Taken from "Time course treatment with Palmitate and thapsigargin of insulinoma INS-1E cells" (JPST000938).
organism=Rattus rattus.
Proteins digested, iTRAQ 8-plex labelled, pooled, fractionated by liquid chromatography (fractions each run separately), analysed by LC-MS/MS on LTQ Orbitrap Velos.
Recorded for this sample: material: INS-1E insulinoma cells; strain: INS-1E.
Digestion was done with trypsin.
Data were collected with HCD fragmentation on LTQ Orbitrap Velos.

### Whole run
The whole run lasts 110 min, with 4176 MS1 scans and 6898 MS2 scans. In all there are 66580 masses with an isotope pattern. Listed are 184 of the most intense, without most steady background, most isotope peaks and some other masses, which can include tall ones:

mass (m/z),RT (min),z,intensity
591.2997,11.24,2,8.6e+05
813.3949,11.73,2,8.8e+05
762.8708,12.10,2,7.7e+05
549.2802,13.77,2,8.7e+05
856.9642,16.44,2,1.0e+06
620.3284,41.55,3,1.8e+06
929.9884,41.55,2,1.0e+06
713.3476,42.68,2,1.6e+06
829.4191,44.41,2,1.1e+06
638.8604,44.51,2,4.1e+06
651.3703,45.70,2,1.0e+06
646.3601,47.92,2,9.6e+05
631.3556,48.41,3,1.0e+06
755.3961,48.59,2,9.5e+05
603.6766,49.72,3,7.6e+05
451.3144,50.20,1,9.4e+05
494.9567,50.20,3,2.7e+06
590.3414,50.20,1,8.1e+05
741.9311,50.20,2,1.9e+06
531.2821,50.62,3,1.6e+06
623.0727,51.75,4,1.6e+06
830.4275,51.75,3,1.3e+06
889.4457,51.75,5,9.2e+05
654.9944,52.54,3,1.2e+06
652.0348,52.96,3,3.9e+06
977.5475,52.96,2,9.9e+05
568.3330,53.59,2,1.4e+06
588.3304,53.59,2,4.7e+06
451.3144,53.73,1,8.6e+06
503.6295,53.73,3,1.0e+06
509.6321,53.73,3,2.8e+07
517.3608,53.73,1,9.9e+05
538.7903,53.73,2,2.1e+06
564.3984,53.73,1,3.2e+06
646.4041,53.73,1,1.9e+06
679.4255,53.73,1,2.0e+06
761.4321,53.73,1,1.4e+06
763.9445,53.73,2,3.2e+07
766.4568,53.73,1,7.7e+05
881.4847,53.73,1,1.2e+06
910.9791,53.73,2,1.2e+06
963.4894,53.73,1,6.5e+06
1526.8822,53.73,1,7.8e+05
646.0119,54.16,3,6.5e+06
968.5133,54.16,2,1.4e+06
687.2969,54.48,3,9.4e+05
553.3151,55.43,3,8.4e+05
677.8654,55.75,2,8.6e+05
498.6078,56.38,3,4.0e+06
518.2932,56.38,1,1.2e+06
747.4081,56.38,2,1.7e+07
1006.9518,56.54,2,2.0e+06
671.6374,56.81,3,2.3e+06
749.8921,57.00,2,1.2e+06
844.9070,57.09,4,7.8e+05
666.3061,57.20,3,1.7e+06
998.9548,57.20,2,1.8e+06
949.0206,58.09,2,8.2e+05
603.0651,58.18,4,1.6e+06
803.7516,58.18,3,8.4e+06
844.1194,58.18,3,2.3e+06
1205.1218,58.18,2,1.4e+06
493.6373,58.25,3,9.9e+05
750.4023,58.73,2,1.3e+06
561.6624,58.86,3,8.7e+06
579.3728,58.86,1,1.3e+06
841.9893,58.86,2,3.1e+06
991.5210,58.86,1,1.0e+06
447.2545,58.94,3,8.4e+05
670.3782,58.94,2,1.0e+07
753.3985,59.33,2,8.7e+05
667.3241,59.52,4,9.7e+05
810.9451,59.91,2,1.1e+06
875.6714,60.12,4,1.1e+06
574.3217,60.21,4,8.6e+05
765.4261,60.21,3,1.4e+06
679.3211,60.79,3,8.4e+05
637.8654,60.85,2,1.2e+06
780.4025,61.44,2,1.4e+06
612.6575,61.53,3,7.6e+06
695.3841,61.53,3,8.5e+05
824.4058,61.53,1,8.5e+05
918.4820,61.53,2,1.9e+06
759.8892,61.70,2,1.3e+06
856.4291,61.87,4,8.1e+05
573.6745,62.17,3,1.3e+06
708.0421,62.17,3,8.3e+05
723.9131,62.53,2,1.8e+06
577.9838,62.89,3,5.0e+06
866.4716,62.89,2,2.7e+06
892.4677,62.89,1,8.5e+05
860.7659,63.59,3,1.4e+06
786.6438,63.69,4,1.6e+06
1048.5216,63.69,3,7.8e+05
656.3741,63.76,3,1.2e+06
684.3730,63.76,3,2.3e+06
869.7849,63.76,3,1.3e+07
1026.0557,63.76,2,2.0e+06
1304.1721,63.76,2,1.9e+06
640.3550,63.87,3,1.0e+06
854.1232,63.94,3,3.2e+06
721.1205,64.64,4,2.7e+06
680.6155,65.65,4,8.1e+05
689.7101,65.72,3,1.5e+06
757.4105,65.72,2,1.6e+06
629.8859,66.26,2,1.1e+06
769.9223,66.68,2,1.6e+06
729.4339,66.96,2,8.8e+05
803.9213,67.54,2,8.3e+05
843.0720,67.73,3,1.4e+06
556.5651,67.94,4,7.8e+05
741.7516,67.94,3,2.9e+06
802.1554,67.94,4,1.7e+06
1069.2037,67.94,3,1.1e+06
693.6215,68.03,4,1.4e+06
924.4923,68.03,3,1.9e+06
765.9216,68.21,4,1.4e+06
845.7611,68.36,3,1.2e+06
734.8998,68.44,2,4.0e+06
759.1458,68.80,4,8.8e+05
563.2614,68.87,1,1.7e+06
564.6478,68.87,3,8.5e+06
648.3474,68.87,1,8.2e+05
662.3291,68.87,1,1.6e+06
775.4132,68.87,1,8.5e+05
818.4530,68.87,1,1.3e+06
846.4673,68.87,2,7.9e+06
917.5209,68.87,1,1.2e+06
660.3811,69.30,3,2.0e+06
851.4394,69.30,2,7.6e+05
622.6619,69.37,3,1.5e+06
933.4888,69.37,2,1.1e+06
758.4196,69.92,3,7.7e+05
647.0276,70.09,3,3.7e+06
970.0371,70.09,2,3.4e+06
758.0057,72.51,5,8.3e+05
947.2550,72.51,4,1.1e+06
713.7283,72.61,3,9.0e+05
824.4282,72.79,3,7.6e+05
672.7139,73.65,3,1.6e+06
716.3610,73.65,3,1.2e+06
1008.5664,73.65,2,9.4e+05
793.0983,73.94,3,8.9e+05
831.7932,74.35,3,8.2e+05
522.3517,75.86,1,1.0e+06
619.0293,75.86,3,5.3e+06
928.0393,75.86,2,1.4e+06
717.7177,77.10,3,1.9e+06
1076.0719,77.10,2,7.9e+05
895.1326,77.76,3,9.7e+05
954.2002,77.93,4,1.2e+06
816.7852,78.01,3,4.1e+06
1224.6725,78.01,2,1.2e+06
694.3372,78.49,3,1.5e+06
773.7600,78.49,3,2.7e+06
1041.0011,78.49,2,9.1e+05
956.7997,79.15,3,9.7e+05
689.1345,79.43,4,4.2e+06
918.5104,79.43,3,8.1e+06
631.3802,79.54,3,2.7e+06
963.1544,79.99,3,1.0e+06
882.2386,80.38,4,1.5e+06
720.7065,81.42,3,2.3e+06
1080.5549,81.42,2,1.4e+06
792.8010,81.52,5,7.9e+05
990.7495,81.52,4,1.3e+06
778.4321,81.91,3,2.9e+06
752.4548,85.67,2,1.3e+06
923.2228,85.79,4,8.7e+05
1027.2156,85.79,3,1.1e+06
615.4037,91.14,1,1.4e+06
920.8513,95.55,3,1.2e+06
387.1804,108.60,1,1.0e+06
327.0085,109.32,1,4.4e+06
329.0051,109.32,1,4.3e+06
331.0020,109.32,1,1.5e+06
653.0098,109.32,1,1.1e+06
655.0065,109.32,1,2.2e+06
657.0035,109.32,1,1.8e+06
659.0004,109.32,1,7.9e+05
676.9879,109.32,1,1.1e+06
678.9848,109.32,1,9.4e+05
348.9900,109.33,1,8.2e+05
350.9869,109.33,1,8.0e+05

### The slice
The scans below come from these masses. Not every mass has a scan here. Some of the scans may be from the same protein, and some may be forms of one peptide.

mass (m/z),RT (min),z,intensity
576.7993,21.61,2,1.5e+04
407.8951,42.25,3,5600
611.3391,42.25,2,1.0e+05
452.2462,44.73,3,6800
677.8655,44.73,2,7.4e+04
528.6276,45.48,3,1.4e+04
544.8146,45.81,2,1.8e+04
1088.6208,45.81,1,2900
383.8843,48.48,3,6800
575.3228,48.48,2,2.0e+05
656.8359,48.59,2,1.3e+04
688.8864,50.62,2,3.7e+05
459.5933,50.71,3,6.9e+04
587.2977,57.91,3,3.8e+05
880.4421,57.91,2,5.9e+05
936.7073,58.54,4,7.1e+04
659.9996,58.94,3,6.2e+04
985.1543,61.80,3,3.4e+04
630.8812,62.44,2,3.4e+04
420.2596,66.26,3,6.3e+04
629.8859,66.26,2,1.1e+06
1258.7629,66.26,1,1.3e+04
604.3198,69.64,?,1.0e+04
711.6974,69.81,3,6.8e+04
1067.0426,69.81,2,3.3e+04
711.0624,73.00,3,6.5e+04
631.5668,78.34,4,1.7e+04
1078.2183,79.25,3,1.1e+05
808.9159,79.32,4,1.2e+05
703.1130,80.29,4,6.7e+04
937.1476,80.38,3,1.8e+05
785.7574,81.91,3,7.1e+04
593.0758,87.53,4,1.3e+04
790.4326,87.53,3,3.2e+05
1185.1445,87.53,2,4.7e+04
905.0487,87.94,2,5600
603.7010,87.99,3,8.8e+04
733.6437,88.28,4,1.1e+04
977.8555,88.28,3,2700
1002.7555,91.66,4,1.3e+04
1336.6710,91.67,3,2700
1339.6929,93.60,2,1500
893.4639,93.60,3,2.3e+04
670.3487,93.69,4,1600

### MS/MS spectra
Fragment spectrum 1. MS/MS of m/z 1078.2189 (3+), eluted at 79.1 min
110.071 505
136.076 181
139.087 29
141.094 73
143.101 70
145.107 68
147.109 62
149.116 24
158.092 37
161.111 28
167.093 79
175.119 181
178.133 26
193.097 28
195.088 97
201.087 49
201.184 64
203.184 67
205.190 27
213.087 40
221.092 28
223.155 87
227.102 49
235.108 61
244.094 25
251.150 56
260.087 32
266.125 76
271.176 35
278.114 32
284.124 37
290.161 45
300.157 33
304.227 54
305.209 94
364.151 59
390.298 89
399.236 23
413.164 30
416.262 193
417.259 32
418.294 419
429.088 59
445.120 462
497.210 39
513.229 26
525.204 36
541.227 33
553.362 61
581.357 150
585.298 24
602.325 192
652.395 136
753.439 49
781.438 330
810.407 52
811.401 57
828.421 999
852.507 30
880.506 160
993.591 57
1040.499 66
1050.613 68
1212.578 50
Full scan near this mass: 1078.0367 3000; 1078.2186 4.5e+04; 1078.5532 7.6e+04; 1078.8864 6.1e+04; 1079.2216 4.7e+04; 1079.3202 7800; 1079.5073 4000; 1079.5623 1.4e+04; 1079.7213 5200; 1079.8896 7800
ID: [+304.2054]-IYAEVLGYGLSGDAGHITAPDPEGEGALR
Estimated probability: 90%
Source protein: 3-oxoacyl-[acyl-carrier-protein] synthase, mitochondrial (Oxsm, G3V6R7, Rattus norvegicus)
Peak labels:
y8	828.421
imm(H)	110.071
b1	418.294
b4	781.438
y4	416.262
y6	602.325
imm(Y)	136.076
y1	175.119
b5	880.506
b2	581.357
b3	652.395
internal GH	195.088
whole tag	305.209
a1	390.298
internal HI-CO	223.155
internal GH-CO	167.093
internal AGH	266.125
b7	1050.613
y10	1040.499
internal YA	235.108
a2	553.362
internal YAE	364.151
b6	993.591
y8-NH3	811.401
internal HI	251.150
y8-H2O	810.407
y12	1212.578
a4	753.439
internal AE	201.087
internal PE	227.102
internal PD	213.087
y1-NH3	158.092
internal APD	284.124
y2-NH3	271.176
internal PEGEGA	541.227
internal AEV	300.157
internal GYG	278.114
y4 13C	417.259
internal SGD	260.087
internal PEGE	413.164
a5	852.507
internal GY	221.092
internal GY-CO	193.097
internal GDA	244.094
y6-NH3	585.298
y4-NH3	399.236

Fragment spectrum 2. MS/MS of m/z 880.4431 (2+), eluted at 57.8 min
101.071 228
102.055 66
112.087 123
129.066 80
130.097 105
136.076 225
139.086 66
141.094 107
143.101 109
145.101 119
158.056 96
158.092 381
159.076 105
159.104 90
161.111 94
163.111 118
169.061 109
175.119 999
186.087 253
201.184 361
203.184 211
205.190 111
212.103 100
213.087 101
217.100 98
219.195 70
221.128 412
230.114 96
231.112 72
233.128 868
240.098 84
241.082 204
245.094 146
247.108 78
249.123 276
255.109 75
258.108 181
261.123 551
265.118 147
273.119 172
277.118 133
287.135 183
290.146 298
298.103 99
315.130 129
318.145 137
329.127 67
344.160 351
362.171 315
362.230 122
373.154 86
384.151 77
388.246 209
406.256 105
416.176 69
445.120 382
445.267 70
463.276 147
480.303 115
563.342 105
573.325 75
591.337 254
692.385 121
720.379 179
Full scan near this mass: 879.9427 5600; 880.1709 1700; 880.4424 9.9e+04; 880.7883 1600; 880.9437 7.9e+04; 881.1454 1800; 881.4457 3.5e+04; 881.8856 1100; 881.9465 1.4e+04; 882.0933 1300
ID: [+304.2054]-TGQEIPYTFEDR
Estimated probability: 99%
Source protein: Serine hydroxymethyltransferase (Shmt2, A6HQW0, Rattus norvegicus)
Peak labels:
y1	175.119
y1-NH3	158.092
internal PYT-H2O	344.160
internal PYT	362.171
y2	290.146
b3	591.337
imm(Q)	101.071
imm(Y)	136.076
b4	720.379
y2-NH3	273.119
b2	463.276
internal GQE	315.130
imm(R-NH3)	112.087
a4	692.385
b1	406.256
a3	563.342
b3-H2O	573.325
b2-H2O	445.267
imm(E)	102.055

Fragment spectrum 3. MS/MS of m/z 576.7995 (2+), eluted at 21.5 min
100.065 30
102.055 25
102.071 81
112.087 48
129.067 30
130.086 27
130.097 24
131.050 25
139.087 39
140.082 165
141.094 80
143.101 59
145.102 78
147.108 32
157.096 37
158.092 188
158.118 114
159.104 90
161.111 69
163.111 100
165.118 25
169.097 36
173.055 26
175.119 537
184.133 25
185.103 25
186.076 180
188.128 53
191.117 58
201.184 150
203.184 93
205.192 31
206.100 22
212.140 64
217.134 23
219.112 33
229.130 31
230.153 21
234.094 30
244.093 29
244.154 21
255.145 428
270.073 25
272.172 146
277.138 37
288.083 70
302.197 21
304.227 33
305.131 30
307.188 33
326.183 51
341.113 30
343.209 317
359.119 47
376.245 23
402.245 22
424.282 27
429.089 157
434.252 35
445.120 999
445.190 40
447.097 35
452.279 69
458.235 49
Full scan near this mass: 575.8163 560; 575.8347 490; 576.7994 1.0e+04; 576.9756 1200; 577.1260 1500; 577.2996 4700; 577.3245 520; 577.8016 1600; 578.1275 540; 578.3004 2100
ID: not identified

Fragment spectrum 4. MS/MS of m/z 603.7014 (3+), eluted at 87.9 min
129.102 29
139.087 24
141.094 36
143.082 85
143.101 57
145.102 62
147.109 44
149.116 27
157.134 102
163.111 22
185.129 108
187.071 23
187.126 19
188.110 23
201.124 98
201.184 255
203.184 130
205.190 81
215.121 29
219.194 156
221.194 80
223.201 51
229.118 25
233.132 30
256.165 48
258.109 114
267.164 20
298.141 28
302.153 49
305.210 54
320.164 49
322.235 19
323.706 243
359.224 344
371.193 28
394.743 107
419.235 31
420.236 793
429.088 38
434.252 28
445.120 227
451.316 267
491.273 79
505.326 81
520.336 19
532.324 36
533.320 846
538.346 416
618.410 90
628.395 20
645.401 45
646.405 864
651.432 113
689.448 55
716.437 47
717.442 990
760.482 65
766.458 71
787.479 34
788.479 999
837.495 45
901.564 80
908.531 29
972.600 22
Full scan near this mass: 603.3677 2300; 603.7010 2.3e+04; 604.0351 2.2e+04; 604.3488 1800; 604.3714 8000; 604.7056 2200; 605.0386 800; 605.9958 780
ID: [+304.2054]-DILAAIAADLSK[+304.2054]
Estimated probability: 99%
Source protein: Aldehyde dehydrogenase family 3 member A2 (Aldh3a2, P30839, Rattus norvegicus)
Peak labels:
b5	788.479
b4	717.442
b3	646.405
b2	533.320
b1	420.236
y2	538.346
y1	451.316
internal AAD	258.109
y3	651.432
internal LA	185.129
internal LA-CO	157.134
internal LS	201.124
a3	618.410
internal AA	143.082
a2	505.326
b6	901.564
y4	766.458
a5	760.482
a4	689.448
whole tag	305.210
internal LAA	256.165
y5	837.495
y6	908.531
internal IAAD	371.193
internal DL	229.118
internal AD	187.071
b7	972.600
b3-H2O	628.395
y2-H2O	520.336

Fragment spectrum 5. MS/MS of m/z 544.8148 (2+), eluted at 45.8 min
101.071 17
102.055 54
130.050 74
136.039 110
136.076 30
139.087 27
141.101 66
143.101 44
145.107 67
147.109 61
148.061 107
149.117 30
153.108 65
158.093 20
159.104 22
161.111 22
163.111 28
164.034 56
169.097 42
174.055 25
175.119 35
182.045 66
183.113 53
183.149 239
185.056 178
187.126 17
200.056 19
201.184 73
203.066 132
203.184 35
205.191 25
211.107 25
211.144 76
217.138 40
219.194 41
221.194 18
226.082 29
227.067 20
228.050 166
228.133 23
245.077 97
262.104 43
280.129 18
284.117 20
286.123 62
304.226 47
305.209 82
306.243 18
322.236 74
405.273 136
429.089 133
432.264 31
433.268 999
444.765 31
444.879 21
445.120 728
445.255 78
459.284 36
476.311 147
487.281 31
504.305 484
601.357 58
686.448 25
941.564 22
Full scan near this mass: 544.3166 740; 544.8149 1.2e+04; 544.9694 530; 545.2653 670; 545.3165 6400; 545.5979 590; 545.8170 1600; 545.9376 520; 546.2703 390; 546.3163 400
ID: [+304.2054]-QAPILNE
Estimated probability: 99%
Source protein: Sugar phosphate exchanger 3 (Slc37a3, A6IEU5, Rattus norvegicus)
Peak labels:
b1	433.268
b2	504.305
a2	476.311
a1	405.273
y1	148.061
y2-NH3	245.077
whole tag	305.209
y1-H2O	130.050
b3	601.357
imm(E)	102.055
y2	262.104
b2-NH3	487.281
b6	941.564
imm(Q)	101.071

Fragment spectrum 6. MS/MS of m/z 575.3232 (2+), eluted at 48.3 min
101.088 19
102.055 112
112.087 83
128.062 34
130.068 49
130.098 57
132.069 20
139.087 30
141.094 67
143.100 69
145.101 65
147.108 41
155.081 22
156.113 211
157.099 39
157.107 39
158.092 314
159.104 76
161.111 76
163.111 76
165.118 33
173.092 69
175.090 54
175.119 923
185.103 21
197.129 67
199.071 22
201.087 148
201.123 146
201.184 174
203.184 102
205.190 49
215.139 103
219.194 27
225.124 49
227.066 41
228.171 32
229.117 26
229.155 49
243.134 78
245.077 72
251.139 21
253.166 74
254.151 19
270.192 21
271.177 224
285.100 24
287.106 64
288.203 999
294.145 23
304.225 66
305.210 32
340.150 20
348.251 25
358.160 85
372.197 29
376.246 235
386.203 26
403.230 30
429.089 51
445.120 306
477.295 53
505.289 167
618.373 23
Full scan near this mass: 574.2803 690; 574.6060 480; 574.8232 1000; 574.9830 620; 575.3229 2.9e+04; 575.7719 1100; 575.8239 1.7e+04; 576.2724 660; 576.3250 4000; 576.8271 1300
ID: [+304.2054]-AELEDLR
Estimated probability: 98%
Source protein: E3 ubiquitin protein ligase (Rnf20, D3ZYQ9, Rattus norvegicus)
Peak labels:
y2	288.203
y1	175.119
y1-NH3	158.092
b1	376.246
y2-NH3	271.177
b2	505.289
internal DL-CO	201.123
imm(E)	102.055
internal EL-CO	215.139
internal LED	358.160
imm(R-NH3)	112.087
internal EL	243.134
internal ED	245.077
a2	477.295
internal EL-H2O	225.124
internal ED-H2O	227.066
y1-H2O	157.107
whole tag	305.210
y3	403.230
y3-NH3	386.203
internal DL	229.117
a1	348.251
b3	618.373
y2-H2O	270.192
internal LED-H2O	340.150

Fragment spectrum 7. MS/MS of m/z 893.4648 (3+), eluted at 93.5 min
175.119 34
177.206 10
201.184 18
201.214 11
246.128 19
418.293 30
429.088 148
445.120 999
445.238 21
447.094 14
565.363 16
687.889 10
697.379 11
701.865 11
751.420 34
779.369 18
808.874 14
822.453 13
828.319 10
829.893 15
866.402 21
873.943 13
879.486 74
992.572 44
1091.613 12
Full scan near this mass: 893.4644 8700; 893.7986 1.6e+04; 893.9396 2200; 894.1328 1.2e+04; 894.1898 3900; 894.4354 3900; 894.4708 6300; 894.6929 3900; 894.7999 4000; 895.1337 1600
ID: [+304.2054]-LFADAGLVC[+57.0215]ITSFISPYTQDR
Estimated probability: 99%
Source protein: Bifunctional 3'-phosphoadenosine 5'-phosphosulfate synthase 1 (Papss1, A0A0G2K0L0, Rattus norvegicus)
Peak labels:
b6	879.486
b7	992.572
b4	751.420
y1	175.119
b1	418.293
y7	866.402
y6	779.369
b2	565.363
b5	822.453
b8	1091.613

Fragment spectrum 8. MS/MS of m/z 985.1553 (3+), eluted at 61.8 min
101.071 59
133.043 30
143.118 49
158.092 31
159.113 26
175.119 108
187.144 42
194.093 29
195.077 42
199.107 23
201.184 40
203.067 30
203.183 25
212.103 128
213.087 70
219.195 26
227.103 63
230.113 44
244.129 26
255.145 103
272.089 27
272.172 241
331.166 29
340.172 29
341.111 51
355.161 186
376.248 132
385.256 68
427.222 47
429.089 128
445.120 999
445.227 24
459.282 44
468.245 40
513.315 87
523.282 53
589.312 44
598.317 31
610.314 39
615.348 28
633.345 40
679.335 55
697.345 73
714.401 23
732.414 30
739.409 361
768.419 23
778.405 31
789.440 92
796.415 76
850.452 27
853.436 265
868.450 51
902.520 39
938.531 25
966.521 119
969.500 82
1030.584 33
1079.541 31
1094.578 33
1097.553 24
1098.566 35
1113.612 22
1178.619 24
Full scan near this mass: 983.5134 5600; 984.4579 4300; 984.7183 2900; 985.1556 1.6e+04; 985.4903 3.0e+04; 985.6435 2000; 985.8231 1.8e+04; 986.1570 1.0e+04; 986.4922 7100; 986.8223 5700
ID: [+304.2054]-AM[+15.9949]SSVGIQTISDC[+57.0215]SVQTEPEQLPR
Estimated probability: 99%
Source protein: Protein bassoon (Bsn, O88778, Rattus norvegicus)
Peak labels:
y6	739.409
b6	853.436
y2	272.172
internal PEQ	355.161
b1	376.248
internal QT-H2O	212.103
b7	966.521
y1	175.119
y2-NH3	255.145
b6-CH4SO	789.440
y4	513.315
y8	969.500
b5	796.415
b4	697.345
y3	385.256
internal EP	227.103
imm(Q)	101.071
b4-H2O	679.335
b2	523.282
y7	868.450
b2-CH4SO	459.282
internal QT	230.113
internal PEQL	468.245
b4-CH4SO	633.345
b3	610.314
b7-CH4SO	902.520
b8	1094.578
b8-CH4SO	1030.584
y1-NH3	158.092
b5-H2O	778.405
internal SD	203.067
imm(C(cam))	133.043
b5-CH4SO	732.414
internal SSVG	331.166
y7-H2O	850.452
internal SVG	244.129
a7	938.531
y9	1097.553
a5	768.419
internal EP-CO	199.107

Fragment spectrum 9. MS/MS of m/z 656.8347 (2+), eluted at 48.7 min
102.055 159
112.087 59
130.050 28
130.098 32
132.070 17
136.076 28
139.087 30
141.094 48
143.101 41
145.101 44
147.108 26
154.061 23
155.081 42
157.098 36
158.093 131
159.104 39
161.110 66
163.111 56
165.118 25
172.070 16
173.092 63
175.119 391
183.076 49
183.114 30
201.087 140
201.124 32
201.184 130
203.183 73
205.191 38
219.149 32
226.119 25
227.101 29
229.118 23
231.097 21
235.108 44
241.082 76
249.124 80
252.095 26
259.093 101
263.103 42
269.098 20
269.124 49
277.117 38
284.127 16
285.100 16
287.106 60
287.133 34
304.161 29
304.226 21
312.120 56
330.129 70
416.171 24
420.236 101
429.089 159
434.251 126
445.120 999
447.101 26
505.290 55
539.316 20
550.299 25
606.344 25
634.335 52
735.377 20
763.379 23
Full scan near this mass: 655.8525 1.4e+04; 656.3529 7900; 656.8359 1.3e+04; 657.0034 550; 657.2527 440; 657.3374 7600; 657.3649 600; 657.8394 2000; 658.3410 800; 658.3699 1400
ID: [+304.2054]-EAEEVFER
Estimated probability: 99%
Source protein: Telomeric repeat-binding factor (Terf1, A6JFC1, Rattus norvegicus)
Peak labels:
y1	175.119
imm(E)	102.055
y1-NH3	158.093
b1	434.251
internal AEE	330.129
imm(R-NH3)	112.087
internal AEE-H2O	312.120
b2	505.290
b3	634.335
y2-NH3	287.133
y2	304.161
a3	606.344
y4	550.299
b4	763.379
a4	735.377

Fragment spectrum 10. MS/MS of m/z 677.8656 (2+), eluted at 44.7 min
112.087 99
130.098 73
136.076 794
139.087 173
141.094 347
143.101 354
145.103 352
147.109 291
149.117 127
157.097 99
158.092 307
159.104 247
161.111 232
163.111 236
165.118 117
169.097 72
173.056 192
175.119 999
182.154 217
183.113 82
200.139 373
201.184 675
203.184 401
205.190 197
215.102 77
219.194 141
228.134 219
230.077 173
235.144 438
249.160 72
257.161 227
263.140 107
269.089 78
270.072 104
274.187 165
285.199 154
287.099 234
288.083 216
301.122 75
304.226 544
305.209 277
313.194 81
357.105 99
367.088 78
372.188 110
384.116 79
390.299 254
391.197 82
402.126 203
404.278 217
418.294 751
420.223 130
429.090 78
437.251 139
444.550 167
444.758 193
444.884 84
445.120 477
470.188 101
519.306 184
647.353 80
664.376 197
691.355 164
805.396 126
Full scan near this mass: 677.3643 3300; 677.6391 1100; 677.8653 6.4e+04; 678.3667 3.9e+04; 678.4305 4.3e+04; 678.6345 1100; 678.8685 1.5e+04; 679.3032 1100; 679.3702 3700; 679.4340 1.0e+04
ID: [+304.2054]-VDGDNIYVR
Estimated probability: 99%
Source protein: Erythrocyte membrane protein band 4.1-like 2 (Epb41l2, A0A0G2K162, Rattus norvegicus)
Peak labels:
y1	175.119
imm(Y)	136.076
y1-NH3	158.092
whole tag	305.209
internal GDN	287.099
y2-NH3	257.161
b1	404.278
internal DGD	288.083
internal DGDN	402.126
y5	664.376
b2	519.306
y2	274.187
b4	691.355
y3	437.251
y3-NH3	420.223
b5	805.396
imm(R-NH3)	112.087
internal NIY	391.197
y5-NH3	647.353

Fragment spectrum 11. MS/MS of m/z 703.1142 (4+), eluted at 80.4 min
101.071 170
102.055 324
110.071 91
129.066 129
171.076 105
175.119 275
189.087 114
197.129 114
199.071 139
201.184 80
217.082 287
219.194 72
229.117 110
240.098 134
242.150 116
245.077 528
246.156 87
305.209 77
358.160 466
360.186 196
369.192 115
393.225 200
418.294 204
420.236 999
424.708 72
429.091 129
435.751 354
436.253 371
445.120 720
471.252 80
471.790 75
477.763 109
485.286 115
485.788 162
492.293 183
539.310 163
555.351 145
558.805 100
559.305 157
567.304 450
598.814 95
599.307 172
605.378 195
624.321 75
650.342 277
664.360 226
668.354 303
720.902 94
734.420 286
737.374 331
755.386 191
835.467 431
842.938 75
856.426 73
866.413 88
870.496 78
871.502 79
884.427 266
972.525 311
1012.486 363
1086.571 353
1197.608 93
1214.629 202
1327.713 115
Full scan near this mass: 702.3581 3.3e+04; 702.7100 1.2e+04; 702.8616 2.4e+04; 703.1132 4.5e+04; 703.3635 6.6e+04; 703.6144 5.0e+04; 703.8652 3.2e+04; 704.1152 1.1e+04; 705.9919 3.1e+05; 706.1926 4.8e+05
ID: [+304.2054]-DFTSEQIDEILQNHTEIVFAR
Estimated probability: 99%
Source protein: Sodium/potassium-transporting ATPase subunit alpha-3 (Atp1a3, P06687, Rattus norvegicus)
Peak labels:
b1	420.236
internal DE	245.077
internal IDE	358.160
b2	567.304
y7	835.467
b6	1012.486
y9	1086.571
b4-H2O	737.374
imm(E)	102.055
y8	972.525
b3	668.354
internal SE	217.082
y6	734.420
b3-H2O	650.342
y1	175.119
b5	884.427
y11^2	664.360
y10	1214.629
y3	393.225
y5	605.378
b4	755.386
y4	492.293
y10-NH3^2	599.307
imm(Q)	101.071
a2	539.310
internal SE-H2O	199.071
internal QI	242.150
y11	1327.713
internal TS	189.087
internal ID	229.117
y8-H2O^2	477.763
internal TS-H2O	171.076
y10-H2O^2	598.814
y12^2	720.902
y10-NH3	1197.608
imm(H)	110.071
b5-H2O	866.413
y2	246.156
internal IDEI	471.252
whole tag	305.209
y14^2	842.938
a5	856.426

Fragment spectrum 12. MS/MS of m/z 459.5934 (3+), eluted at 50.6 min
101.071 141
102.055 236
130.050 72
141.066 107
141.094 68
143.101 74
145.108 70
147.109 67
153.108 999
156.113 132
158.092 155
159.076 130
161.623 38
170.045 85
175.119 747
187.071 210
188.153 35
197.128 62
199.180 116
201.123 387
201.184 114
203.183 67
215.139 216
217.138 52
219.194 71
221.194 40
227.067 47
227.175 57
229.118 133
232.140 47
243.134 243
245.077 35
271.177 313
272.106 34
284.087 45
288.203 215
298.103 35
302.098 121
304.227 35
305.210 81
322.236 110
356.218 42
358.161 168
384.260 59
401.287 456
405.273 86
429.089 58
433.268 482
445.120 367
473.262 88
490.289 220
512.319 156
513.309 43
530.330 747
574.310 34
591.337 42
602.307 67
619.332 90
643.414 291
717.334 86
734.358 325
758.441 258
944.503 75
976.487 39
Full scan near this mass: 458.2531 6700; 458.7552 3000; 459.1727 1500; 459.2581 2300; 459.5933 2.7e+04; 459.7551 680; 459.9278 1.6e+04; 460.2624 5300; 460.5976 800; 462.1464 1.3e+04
ID: [+304.2054]-QGEDIEIIR
Estimated probability: 99%
Source protein: FYN-binding protein 1 (Fyb1, D3ZIE4, Rattus norvegicus)
Peak labels:
y1	175.119
y4	530.330
b1	433.268
y3	401.287
internal DI-CO	201.123
b4	734.358
y2-NH3	271.177
y5	643.414
y6	758.441
internal IE	243.134
imm(E)	102.055
b2	490.289
internal IE-CO	215.139
y2	288.203
internal GE	187.071
internal EDI	358.161
y4-H2O	512.319
y1-NH3	158.092
imm(Q)	101.071
internal DI	229.118
internal GE-CO	159.076
internal GED	302.098
internal II-CO	199.180
b3	619.332
b2-NH3	473.262
b4-NH3	717.334
a1	405.273
whole tag	305.210
y8	944.503
b3-NH3	602.307
y3-NH3	384.260
internal II	227.175
internal ED-H2O	227.067
internal GED-H2O	284.087
a3	591.337
internal IEI	356.218
b6	976.487
internal ED	245.077

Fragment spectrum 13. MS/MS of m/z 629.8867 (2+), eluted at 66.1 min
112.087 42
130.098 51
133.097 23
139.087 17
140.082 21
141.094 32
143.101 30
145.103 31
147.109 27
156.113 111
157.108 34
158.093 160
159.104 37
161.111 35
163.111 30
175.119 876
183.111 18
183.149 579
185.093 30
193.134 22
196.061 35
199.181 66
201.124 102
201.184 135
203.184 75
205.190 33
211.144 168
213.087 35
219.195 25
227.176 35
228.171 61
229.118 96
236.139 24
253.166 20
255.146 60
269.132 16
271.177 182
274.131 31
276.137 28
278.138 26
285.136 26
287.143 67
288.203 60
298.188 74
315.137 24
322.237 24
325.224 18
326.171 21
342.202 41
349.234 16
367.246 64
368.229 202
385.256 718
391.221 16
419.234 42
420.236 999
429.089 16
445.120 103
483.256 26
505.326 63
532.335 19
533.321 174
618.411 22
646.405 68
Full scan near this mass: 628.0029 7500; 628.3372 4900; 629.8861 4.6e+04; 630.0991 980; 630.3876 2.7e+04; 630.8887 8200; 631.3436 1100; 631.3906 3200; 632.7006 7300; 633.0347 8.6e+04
ID: [+304.2054]-DILIDPIR
Estimated probability: 99%
Source protein: ATP-dependent RNA helicase DDX42 (Ddx42, A0A8I5ZLP6, Rattus norvegicus)
Peak labels:
b1	420.236
y1	175.119
y3	385.256
internal PI-CO	183.149
y3-NH3	368.229
y2-NH3	271.177
b2	533.321
internal PI	211.144
y1-NH3	158.093
internal ID-CO	201.124
internal ID	229.118
b3	646.405
internal IL-CO	199.181
y3-H2O	367.246
a2	505.326
y2	288.203
imm(R-NH3)	112.087
internal LID	342.202
internal DP	213.087
internal IL	227.176
y1-H2O	157.108
internal DP-CO	185.093
y4-NH3	483.256
a3	618.411
internal IDP	326.171

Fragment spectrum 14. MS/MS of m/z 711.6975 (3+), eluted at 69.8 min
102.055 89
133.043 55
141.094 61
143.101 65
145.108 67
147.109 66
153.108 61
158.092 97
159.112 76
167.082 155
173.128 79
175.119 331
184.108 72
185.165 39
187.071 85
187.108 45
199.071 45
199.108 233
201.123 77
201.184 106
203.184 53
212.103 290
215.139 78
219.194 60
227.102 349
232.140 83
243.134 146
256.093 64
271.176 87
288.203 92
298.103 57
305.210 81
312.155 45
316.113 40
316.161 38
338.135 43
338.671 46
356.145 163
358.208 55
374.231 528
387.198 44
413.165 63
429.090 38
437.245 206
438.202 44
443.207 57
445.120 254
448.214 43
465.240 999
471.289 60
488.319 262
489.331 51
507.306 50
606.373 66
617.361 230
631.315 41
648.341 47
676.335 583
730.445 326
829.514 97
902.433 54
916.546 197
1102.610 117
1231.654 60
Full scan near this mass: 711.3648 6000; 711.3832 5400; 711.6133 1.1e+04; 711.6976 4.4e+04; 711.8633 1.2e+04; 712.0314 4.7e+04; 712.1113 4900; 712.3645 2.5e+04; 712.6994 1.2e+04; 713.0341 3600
ID: [+304.2054]-C[+57.0215]PNPEEGESVLELSLR
Estimated probability: 99%
Source protein: RCG40012, isoform CRA_a (Pgm2l1, A6I6M0, Rattus norvegicus)
Peak labels:
b1	465.240
b3	676.335
internal PE	227.102
y1	175.119
y6	730.445
internal PN	212.103
y4	488.319
internal PE-CO	199.108
y5	617.361
a1	437.245
y8	916.546
internal PEE	356.145
internal LE	243.134
y10	1102.610
y1-NH3	158.092
y7	829.514
y2	288.203
imm(E)	102.055
y2-NH3	271.176
internal EG	187.071
whole tag	305.210
internal LS-CO	173.128
internal LE-CO	215.139
internal LS	201.123
internal SV-CO	159.112
internal PN-CO	184.108
internal PEEG	413.165
y11	1231.654
y4-NH3	471.289
internal EEG-H2O	298.103
y3-NH3	358.208
imm(C(cam))	133.043
b5	902.433
y4 13C	489.331
a3	648.341
internal SV	187.108
internal PNPE	438.202
internal PEE-H2O	338.135
internal EEG	316.113

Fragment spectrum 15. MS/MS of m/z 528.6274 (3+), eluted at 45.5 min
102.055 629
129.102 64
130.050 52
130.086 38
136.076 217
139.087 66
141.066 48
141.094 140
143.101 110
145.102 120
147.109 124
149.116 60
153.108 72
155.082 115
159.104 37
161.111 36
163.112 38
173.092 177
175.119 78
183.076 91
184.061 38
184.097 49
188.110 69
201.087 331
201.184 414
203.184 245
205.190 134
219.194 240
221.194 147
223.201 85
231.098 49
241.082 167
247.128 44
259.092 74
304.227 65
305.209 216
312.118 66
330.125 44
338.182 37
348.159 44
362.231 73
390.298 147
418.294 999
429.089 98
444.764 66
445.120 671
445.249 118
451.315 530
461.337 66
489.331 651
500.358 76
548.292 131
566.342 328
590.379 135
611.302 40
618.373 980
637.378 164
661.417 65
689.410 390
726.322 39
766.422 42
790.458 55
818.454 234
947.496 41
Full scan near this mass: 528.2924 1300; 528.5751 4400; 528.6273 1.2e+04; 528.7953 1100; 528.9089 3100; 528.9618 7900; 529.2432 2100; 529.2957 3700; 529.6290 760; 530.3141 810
ID: [+304.2054]-LAEAEEADK[+304.2054]
Estimated probability: 99%
Source protein: Transferrin receptor protein 1 (Tfrc, Q99376, Rattus norvegicus)
Peak labels:
b1	418.294
b3	618.373
b2	489.331
imm(E)	102.055
y1	451.315
b4	689.410
internal AE	201.087
y2	566.342
b5	818.454
whole tag	305.209
internal AE-CO	173.092
internal EE-H2O	241.082
y3	637.378
a1	390.298
a3	590.379
internal AE-H2O	183.076
internal EE	259.092
internal EAE-H2O	312.118
a2	461.337
a4	661.417
a5	790.458
internal EE-CO	231.098
internal EAE	330.125
y4	766.422
b6	947.496

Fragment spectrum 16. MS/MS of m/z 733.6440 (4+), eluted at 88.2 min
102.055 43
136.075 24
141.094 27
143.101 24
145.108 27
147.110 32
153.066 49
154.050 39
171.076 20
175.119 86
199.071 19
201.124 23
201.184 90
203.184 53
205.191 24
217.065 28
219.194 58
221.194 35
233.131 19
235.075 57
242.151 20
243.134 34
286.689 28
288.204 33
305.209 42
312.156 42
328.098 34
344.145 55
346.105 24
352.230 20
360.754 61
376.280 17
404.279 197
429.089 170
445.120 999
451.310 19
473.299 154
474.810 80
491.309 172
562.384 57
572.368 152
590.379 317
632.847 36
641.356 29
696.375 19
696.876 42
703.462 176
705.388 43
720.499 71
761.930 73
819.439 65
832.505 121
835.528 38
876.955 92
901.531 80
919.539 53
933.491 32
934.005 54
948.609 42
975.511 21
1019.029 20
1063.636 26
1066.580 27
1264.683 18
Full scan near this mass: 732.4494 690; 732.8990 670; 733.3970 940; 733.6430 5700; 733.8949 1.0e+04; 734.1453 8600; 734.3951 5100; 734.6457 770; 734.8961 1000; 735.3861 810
ID: [+304.2054]-VSVLESM[+15.9949]IDDLQW[+31.9898]DIDK[+304.2054]IR
Estimated probability: 90%
Source protein: E3 ubiquitin protein ligase (Rnf20, D3ZYQ9, Rattus norvegicus)
Peak labels:
b3	590.379
b1	404.279
b4	703.462
b2	491.309
b2-H2O	473.299
b3-H2O	572.368
b5	832.505
y11^2	876.955
y1	175.119
b6-H2O	901.531
y5^2	474.810
y9^2	761.930
y3	720.499
y10^2	819.439
y3^2	360.754
internal SM[+15.9949]	235.075
a3	562.384
internal IDD	344.145
y12^2 13C	934.005
b6	919.539
y8^2	705.388
imm(E)	102.055
y8-NH3^2	696.876
y5	948.609
whole tag	305.209
y4	835.528
y7-NH3^2	632.847
internal LE	243.134
y2	288.204
y12^2	933.491
y7^2	641.356
internal SM[+15.9949]-H2O	217.065
b7	1066.580
y6	1063.636
internal LQ	242.151
y8-H2O^2	696.375
a1	376.280

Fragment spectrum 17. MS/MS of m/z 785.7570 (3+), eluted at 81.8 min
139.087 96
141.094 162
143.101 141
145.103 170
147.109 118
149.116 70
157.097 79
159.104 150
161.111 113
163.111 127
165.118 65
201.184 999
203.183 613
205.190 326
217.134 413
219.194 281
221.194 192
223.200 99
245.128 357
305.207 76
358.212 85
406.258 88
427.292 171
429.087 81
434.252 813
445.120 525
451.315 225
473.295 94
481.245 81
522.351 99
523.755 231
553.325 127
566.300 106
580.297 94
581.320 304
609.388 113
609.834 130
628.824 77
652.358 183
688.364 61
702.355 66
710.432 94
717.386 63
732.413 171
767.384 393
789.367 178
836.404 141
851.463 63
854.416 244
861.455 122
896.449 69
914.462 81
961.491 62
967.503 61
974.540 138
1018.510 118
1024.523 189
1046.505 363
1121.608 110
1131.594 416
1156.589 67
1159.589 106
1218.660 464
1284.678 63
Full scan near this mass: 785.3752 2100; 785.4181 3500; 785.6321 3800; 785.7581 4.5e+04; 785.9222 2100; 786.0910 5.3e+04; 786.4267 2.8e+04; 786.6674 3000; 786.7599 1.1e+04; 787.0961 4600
ID: unassigned

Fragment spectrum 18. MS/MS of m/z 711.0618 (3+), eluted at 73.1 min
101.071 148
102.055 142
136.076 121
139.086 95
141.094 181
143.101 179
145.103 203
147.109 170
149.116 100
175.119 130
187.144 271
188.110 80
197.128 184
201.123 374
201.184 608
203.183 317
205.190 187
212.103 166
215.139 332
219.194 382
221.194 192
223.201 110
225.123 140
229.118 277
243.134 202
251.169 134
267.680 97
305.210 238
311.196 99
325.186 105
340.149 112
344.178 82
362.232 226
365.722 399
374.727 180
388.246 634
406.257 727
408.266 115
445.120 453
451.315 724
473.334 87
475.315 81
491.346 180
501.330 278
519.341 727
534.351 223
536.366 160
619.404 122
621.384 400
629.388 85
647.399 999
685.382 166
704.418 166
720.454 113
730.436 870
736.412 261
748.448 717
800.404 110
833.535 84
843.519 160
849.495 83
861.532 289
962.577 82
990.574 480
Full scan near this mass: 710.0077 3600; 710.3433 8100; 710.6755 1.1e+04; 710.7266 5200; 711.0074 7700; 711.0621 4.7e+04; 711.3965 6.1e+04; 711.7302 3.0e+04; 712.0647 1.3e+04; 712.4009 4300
ID: [+304.2054]-TLQTLEIDLDSM[+15.9949]K[+304.2054]
Estimated probability: 99%
Source protein: Keratin, type I cytoskeletal 18 (Krt18, Q5BJY9, Rattus norvegicus) (or a close relative)
Peak labels:
b3	647.399
b4-H2O	730.436
b2	519.341
b1	406.257
y1	451.315
b4	748.448
b6	990.574
y3-CH4SO	621.384
internal ID-CO	201.123
internal TL	215.139
b5	861.532
b2-H2O	501.330
internal ID	229.118
internal TL-CO	187.144
y4-CH4SO	736.412
whole tag	305.210
y2-CH4SO	534.351
internal LE	243.134
internal TL-H2O	197.128
a2	491.346
y3	685.382
b5-H2O	843.519
imm(Q)	101.071
imm(E)	102.055
internal LE-H2O	225.123
a3	619.404
a4	720.454
y4	800.404
b3-H2O	629.388
a5	833.535
y5-CH4SO	849.495
internal TLE	344.178
a6	962.577

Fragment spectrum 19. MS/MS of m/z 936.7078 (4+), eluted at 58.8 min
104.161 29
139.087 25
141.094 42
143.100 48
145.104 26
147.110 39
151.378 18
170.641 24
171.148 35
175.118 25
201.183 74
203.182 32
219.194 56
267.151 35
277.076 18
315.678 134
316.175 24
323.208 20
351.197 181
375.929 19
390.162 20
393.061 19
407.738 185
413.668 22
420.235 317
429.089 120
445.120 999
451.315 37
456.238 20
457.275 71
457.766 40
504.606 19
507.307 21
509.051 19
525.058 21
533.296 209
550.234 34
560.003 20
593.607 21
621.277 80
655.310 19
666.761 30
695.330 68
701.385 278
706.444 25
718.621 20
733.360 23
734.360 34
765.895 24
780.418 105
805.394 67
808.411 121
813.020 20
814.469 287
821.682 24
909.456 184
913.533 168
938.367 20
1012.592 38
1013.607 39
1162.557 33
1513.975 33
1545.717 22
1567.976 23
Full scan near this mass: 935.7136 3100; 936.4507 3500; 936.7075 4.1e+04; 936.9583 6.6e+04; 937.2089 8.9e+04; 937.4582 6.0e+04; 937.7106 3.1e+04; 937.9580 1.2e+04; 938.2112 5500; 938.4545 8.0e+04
ID: [+304.2054]-NNPAIVVVGNN[+0.9840]GQINYDHQNDGATQALASC[+57.0215]QR
Estimated probability: 50%
Not ruled out: [+304.2054]-NNPAIVVVGN[+0.9840]NGQINYDHQNDGATQALASC[+57.0215]QR (confidence 10%); [+304.2054]-NNPAIVVVGNNGQIN[+0.9840]YDHQNDGATQALASC[+57.0215]QR (confidence 10%); [+304.2054]-NNPAIVVVGNNGQINYDHQN[+0.9840]DGATQALASC[+57.0215]QR (confidence 10%)
Source protein: Protein ERGIC-53 (Lman1, Q62902, Rattus norvegicus), if the peptide is right
Peak labels (top candidate):
b5	814.469
b4	701.385
b2	533.296
b6	913.533
y5	621.277
y7	805.394
y4	550.234
y6	734.360
y11	1162.557
y1	175.118

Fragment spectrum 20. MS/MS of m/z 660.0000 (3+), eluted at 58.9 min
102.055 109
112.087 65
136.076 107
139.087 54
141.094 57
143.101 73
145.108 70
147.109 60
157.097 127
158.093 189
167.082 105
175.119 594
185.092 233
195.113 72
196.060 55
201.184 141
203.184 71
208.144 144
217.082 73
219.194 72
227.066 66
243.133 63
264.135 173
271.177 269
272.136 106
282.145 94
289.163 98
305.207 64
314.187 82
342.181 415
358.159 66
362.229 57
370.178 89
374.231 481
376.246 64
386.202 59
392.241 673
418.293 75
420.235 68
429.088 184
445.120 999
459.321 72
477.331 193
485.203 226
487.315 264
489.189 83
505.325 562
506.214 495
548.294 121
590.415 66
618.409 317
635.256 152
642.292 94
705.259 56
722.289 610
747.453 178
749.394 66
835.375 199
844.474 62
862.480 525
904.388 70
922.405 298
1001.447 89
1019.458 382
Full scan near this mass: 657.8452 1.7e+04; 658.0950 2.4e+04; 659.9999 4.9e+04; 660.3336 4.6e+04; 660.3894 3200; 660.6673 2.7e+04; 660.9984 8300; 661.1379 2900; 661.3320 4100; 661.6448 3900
ID: [+304.2054]-SILEDPPSISEGC[+57.0215]GGR
Estimated probability: 99%
Source protein: Integrator complex subunit 13 (Ints13, A0A8I5ZWB2, Rattus norvegicus)
Peak labels:
b1	392.241
y7	722.289
y1	175.119
b2	505.325
b5	862.480
y5	506.214
y10	1019.458
b3	618.409
y9	922.405
b2-H2O	487.315
internal PS	185.092
y8	835.375
a2	477.331
y1-NH3	158.093
b4	747.453
internal PPS-H2O	264.135
y6	635.256
internal PS-CO	157.097
imm(E)	102.055
y3-NH3	272.136
internal PS-H2O	167.082
y3	289.163
internal PPS	282.145
y10-H2O	1001.447
y5-NH3	489.189
internal SE	217.082
internal PP	195.113
y9-H2O	904.388
internal LED	358.159
a3	590.415
imm(R-NH3)	112.087
whole tag	305.207
internal LE	243.133
b5-H2O	844.474
y7-NH3	705.259

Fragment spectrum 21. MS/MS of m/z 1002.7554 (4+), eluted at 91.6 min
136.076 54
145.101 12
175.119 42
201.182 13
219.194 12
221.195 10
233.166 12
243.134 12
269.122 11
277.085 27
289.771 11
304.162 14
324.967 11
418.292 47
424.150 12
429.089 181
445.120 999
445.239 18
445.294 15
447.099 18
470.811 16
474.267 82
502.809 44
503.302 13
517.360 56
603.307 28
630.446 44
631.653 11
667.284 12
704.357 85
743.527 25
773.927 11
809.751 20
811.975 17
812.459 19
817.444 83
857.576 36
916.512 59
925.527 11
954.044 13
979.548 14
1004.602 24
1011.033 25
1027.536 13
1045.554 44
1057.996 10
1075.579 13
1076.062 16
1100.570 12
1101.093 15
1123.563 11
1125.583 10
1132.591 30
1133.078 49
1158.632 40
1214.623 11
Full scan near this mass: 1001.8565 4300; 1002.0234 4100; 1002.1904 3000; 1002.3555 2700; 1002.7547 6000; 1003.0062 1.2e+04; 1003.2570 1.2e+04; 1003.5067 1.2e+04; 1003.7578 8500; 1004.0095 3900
ID: [+304.2054]-LVLLNM[+15.9949]PGPPRNPEGDENYM[+15.9949]EFLEVLTEGLER
Estimated probability: 99%
Source protein: RCG27287, isoform CRA_a (Slc12a6, A6HP46, Rattus norvegicus)
Peak labels:
y6	704.357
y7	817.444
y4	474.267
y8	916.512
b2	517.360
imm(Y)	136.076
b18^2 13C	1133.078
b1	418.292
b3	630.446
y9	1045.554
y1	175.119
y10	1158.632
b5	857.576
b18^2	1132.591
y5	603.307
b4	743.527
b16^2	1011.033
b6	1004.602
b12^2	811.975
y2	304.162
y9-H2O	1027.536
b17^2	1075.579
internal M[+15.9949]EF	424.150
b18-H2O^2	1123.563

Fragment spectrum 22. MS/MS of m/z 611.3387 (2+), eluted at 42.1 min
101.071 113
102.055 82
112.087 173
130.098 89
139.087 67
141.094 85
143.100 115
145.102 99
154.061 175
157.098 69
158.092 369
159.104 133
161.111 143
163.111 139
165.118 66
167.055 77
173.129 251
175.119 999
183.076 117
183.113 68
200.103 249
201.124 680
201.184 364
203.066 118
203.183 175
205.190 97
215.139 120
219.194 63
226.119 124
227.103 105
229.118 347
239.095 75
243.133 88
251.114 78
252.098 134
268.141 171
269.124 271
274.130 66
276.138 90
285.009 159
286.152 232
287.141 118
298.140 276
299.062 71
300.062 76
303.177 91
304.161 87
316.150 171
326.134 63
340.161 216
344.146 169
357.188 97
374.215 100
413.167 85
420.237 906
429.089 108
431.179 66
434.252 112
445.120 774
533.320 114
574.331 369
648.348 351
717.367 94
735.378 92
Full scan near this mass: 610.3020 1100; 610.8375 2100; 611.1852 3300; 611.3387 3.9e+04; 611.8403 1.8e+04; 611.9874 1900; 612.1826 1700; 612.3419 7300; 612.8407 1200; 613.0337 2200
ID: [+304.2054]-DIDSLAQR
Estimated probability: 99%
Source protein: Protein ERGIC-53 (Lman1, Q62902, Rattus norvegicus)
Peak labels:
y1	175.119
b1	420.237
y1-NH3	158.092
y5	574.331
b3	648.348
internal IDS-H2O	298.140
y2-NH3	286.152
imm(R-NH3)	112.087
internal IDS	316.150
b2	533.320
imm(Q)	101.071
y3	374.215
y3-NH3	357.188
b4-H2O	717.367
b4	735.378
y2	303.177

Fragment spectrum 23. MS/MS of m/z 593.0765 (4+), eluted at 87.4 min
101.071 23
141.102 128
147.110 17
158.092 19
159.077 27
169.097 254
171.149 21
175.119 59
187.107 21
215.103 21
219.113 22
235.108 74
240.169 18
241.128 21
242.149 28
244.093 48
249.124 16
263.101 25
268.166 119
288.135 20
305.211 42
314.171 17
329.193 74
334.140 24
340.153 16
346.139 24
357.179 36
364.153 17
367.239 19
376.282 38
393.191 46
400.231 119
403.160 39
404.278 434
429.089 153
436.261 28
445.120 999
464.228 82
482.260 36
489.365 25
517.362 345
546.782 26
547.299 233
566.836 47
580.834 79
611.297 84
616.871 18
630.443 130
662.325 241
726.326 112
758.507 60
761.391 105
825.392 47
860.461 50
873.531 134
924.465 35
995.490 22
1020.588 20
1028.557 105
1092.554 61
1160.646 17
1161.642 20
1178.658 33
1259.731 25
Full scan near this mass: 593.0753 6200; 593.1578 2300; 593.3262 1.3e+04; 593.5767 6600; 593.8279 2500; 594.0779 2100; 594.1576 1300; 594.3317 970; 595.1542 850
ID: [+304.2054]-VILQDFTGVPAVVDFAAM[+15.9949]R
Estimated probability: 99%
Source protein: Cytoplasmic aconitate hydratase (Aco1, Q63270, Rattus norvegicus)
Peak labels:
b1	404.278
b2	517.362
y6-CH4SO	662.325
y5-CH4SO	547.299
b5	873.531
b3	630.443
y4-CH4SO	400.231
internal VPA	268.166
y6	726.326
y10-CH4SO	1028.557
y7-CH4SO	761.391
y5	611.297
y4	464.228
y3-CH4SO	329.193
y10	1092.554
b4	758.507
y1	175.119
y8-CH4SO	860.461
y7	825.392
y3	393.191
whole tag	305.211
a1	376.282
internal LQD	357.179
internal PAVVD	482.260
y8	924.465
b8	1178.658
y10^2	546.782
b9-H2O	1259.731
a2	489.365
internal DFA	334.140
internal DFT-H2O	346.139
imm(Q)	101.071
y9	995.490
b8-NH3	1161.642
b6	1020.588
y1-NH3	158.092
internal VPAV	367.239
internal DFT	364.153
internal VVD	314.171
b8-H2O	1160.646

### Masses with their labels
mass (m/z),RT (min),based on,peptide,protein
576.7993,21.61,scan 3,unassigned,-
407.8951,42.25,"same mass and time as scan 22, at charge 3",[+304.2054]-DIDSLAQR,Lman1
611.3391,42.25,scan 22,[+304.2054]-DIDSLAQR,Lman1
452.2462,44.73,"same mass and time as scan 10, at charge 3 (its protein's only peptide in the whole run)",[+304.2054]-VDGDNIYVR,Epb41l2 (rests on one peptide)
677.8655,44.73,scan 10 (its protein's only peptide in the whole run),[+304.2054]-VDGDNIYVR,Epb41l2 (rests on one peptide)
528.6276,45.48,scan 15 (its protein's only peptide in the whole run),[+304.2054]-LAEAEEADK[+304.2054],Tfrc (rests on one peptide)
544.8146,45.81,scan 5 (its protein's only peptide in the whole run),[+304.2054]-QAPILNE,Slc37a3 (rests on one peptide)
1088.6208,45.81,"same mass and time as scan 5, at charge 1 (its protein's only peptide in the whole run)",[+304.2054]-QAPILNE,Slc37a3 (rests on one peptide)
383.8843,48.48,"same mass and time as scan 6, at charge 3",[+304.2054]-AELEDLR,Rnf20
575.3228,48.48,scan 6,[+304.2054]-AELEDLR,Rnf20
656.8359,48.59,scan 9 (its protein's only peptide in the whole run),[+304.2054]-EAEEVFER,Terf1 (rests on one peptide)
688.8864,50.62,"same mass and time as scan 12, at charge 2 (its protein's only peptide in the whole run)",[+304.2054]-QGEDIEIIR,Fyb1 (rests on one peptide)
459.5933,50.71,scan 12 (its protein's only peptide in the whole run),[+304.2054]-QGEDIEIIR,Fyb1 (rests on one peptide)
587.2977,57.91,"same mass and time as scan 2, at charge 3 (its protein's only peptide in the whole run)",[+304.2054]-TGQEIPYTFEDR,Shmt2 (rests on one peptide)
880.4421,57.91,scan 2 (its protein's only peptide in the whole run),[+304.2054]-TGQEIPYTFEDR,Shmt2 (rests on one peptide)
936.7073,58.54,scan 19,[+304.2054]-NNPAIVVVGNN[+0.9840]GQINYDHQNDGATQALASC[+57.0215]QR (uncertain),"Lman1, if the peptide is right"
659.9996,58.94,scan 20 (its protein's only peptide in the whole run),[+304.2054]-SILEDPPSISEGC[+57.0215]GGR,Ints13 (rests on one peptide)
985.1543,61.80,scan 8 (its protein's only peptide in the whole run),[+304.2054]-AM[+15.9949]SSVGIQTISDC[+57.0215]SVQTEPEQLPR,Bsn (rests on one peptide)
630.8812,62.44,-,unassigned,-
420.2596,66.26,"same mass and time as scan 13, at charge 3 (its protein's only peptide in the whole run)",[+304.2054]-DILIDPIR,Ddx42 (rests on one peptide)
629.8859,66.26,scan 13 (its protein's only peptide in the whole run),[+304.2054]-DILIDPIR,Ddx42 (rests on one peptide)
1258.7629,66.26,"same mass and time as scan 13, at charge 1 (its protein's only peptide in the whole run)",[+304.2054]-DILIDPIR,Ddx42 (rests on one peptide)
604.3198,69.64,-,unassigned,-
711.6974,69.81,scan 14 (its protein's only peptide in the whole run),[+304.2054]-C[+57.0215]PNPEEGESVLELSLR,Pgm2l1 (rests on one peptide)
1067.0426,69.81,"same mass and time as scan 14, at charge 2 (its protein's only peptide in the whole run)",[+304.2054]-C[+57.0215]PNPEEGESVLELSLR,Pgm2l1 (rests on one peptide)
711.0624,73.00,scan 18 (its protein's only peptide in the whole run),[+304.2054]-TLQTLEIDLDSM[+15.9949]K[+304.2054],Krt18 (or a close relative) (rests on one peptide)
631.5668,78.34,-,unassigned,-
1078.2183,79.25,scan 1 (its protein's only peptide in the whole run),[+304.2054]-IYAEVLGYGLSGDAGHITAPDPEGEGALR,Oxsm (rests on one peptide)
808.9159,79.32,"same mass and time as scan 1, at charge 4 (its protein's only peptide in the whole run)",[+304.2054]-IYAEVLGYGLSGDAGHITAPDPEGEGALR,Oxsm (rests on one peptide)
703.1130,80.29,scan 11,[+304.2054]-DFTSEQIDEILQNHTEIVFAR,Atp1a3
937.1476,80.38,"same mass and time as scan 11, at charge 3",[+304.2054]-DFTSEQIDEILQNHTEIVFAR,Atp1a3
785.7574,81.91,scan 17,unassigned,-
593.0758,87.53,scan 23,[+304.2054]-VILQDFTGVPAVVDFAAM[+15.9949]R,Aco1
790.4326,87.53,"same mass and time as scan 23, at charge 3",[+304.2054]-VILQDFTGVPAVVDFAAM[+15.9949]R,Aco1
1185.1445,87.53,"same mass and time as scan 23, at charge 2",[+304.2054]-VILQDFTGVPAVVDFAAM[+15.9949]R,Aco1
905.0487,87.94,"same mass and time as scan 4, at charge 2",[+304.2054]-DILAAIAADLSK[+304.2054],Aldh3a2
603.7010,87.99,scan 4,[+304.2054]-DILAAIAADLSK[+304.2054],Aldh3a2
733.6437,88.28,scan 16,[+304.2054]-VSVLESM[+15.9949]IDDLQW[+31.9898]DIDK[+304.2054]IR,Rnf20
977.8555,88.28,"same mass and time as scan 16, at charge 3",[+304.2054]-VSVLESM[+15.9949]IDDLQW[+31.9898]DIDK[+304.2054]IR,Rnf20
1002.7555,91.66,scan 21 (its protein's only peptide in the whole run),[+304.2054]-LVLLNM[+15.9949]PGPPRNPEGDENYM[+15.9949]EFLEVLTEGLER,Slc12a6 (rests on one peptide)
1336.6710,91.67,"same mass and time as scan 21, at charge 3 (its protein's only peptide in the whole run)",[+304.2054]-LVLLNM[+15.9949]PGPPRNPEGDENYM[+15.9949]EFLEVLTEGLER,Slc12a6 (rests on one peptide)
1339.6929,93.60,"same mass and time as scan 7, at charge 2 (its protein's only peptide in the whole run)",[+304.2054]-LFADAGLVC[+57.0215]ITSFISPYTQDR,Papss1 (rests on one peptide)
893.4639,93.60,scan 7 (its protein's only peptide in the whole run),[+304.2054]-LFADAGLVC[+57.0215]ITSFISPYTQDR,Papss1 (rests on one peptide)
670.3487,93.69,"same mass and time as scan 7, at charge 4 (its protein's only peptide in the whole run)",[+304.2054]-LFADAGLVC[+57.0215]ITSFISPYTQDR,Papss1 (rests on one peptide)

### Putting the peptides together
- Scans 6 and 16: 2 peptides of E3 ubiquitin protein ligase (Rnf20, D3ZYQ9, Rattus norvegicus). These scans cover residues 264-282 and 670-676 of its 973 residues.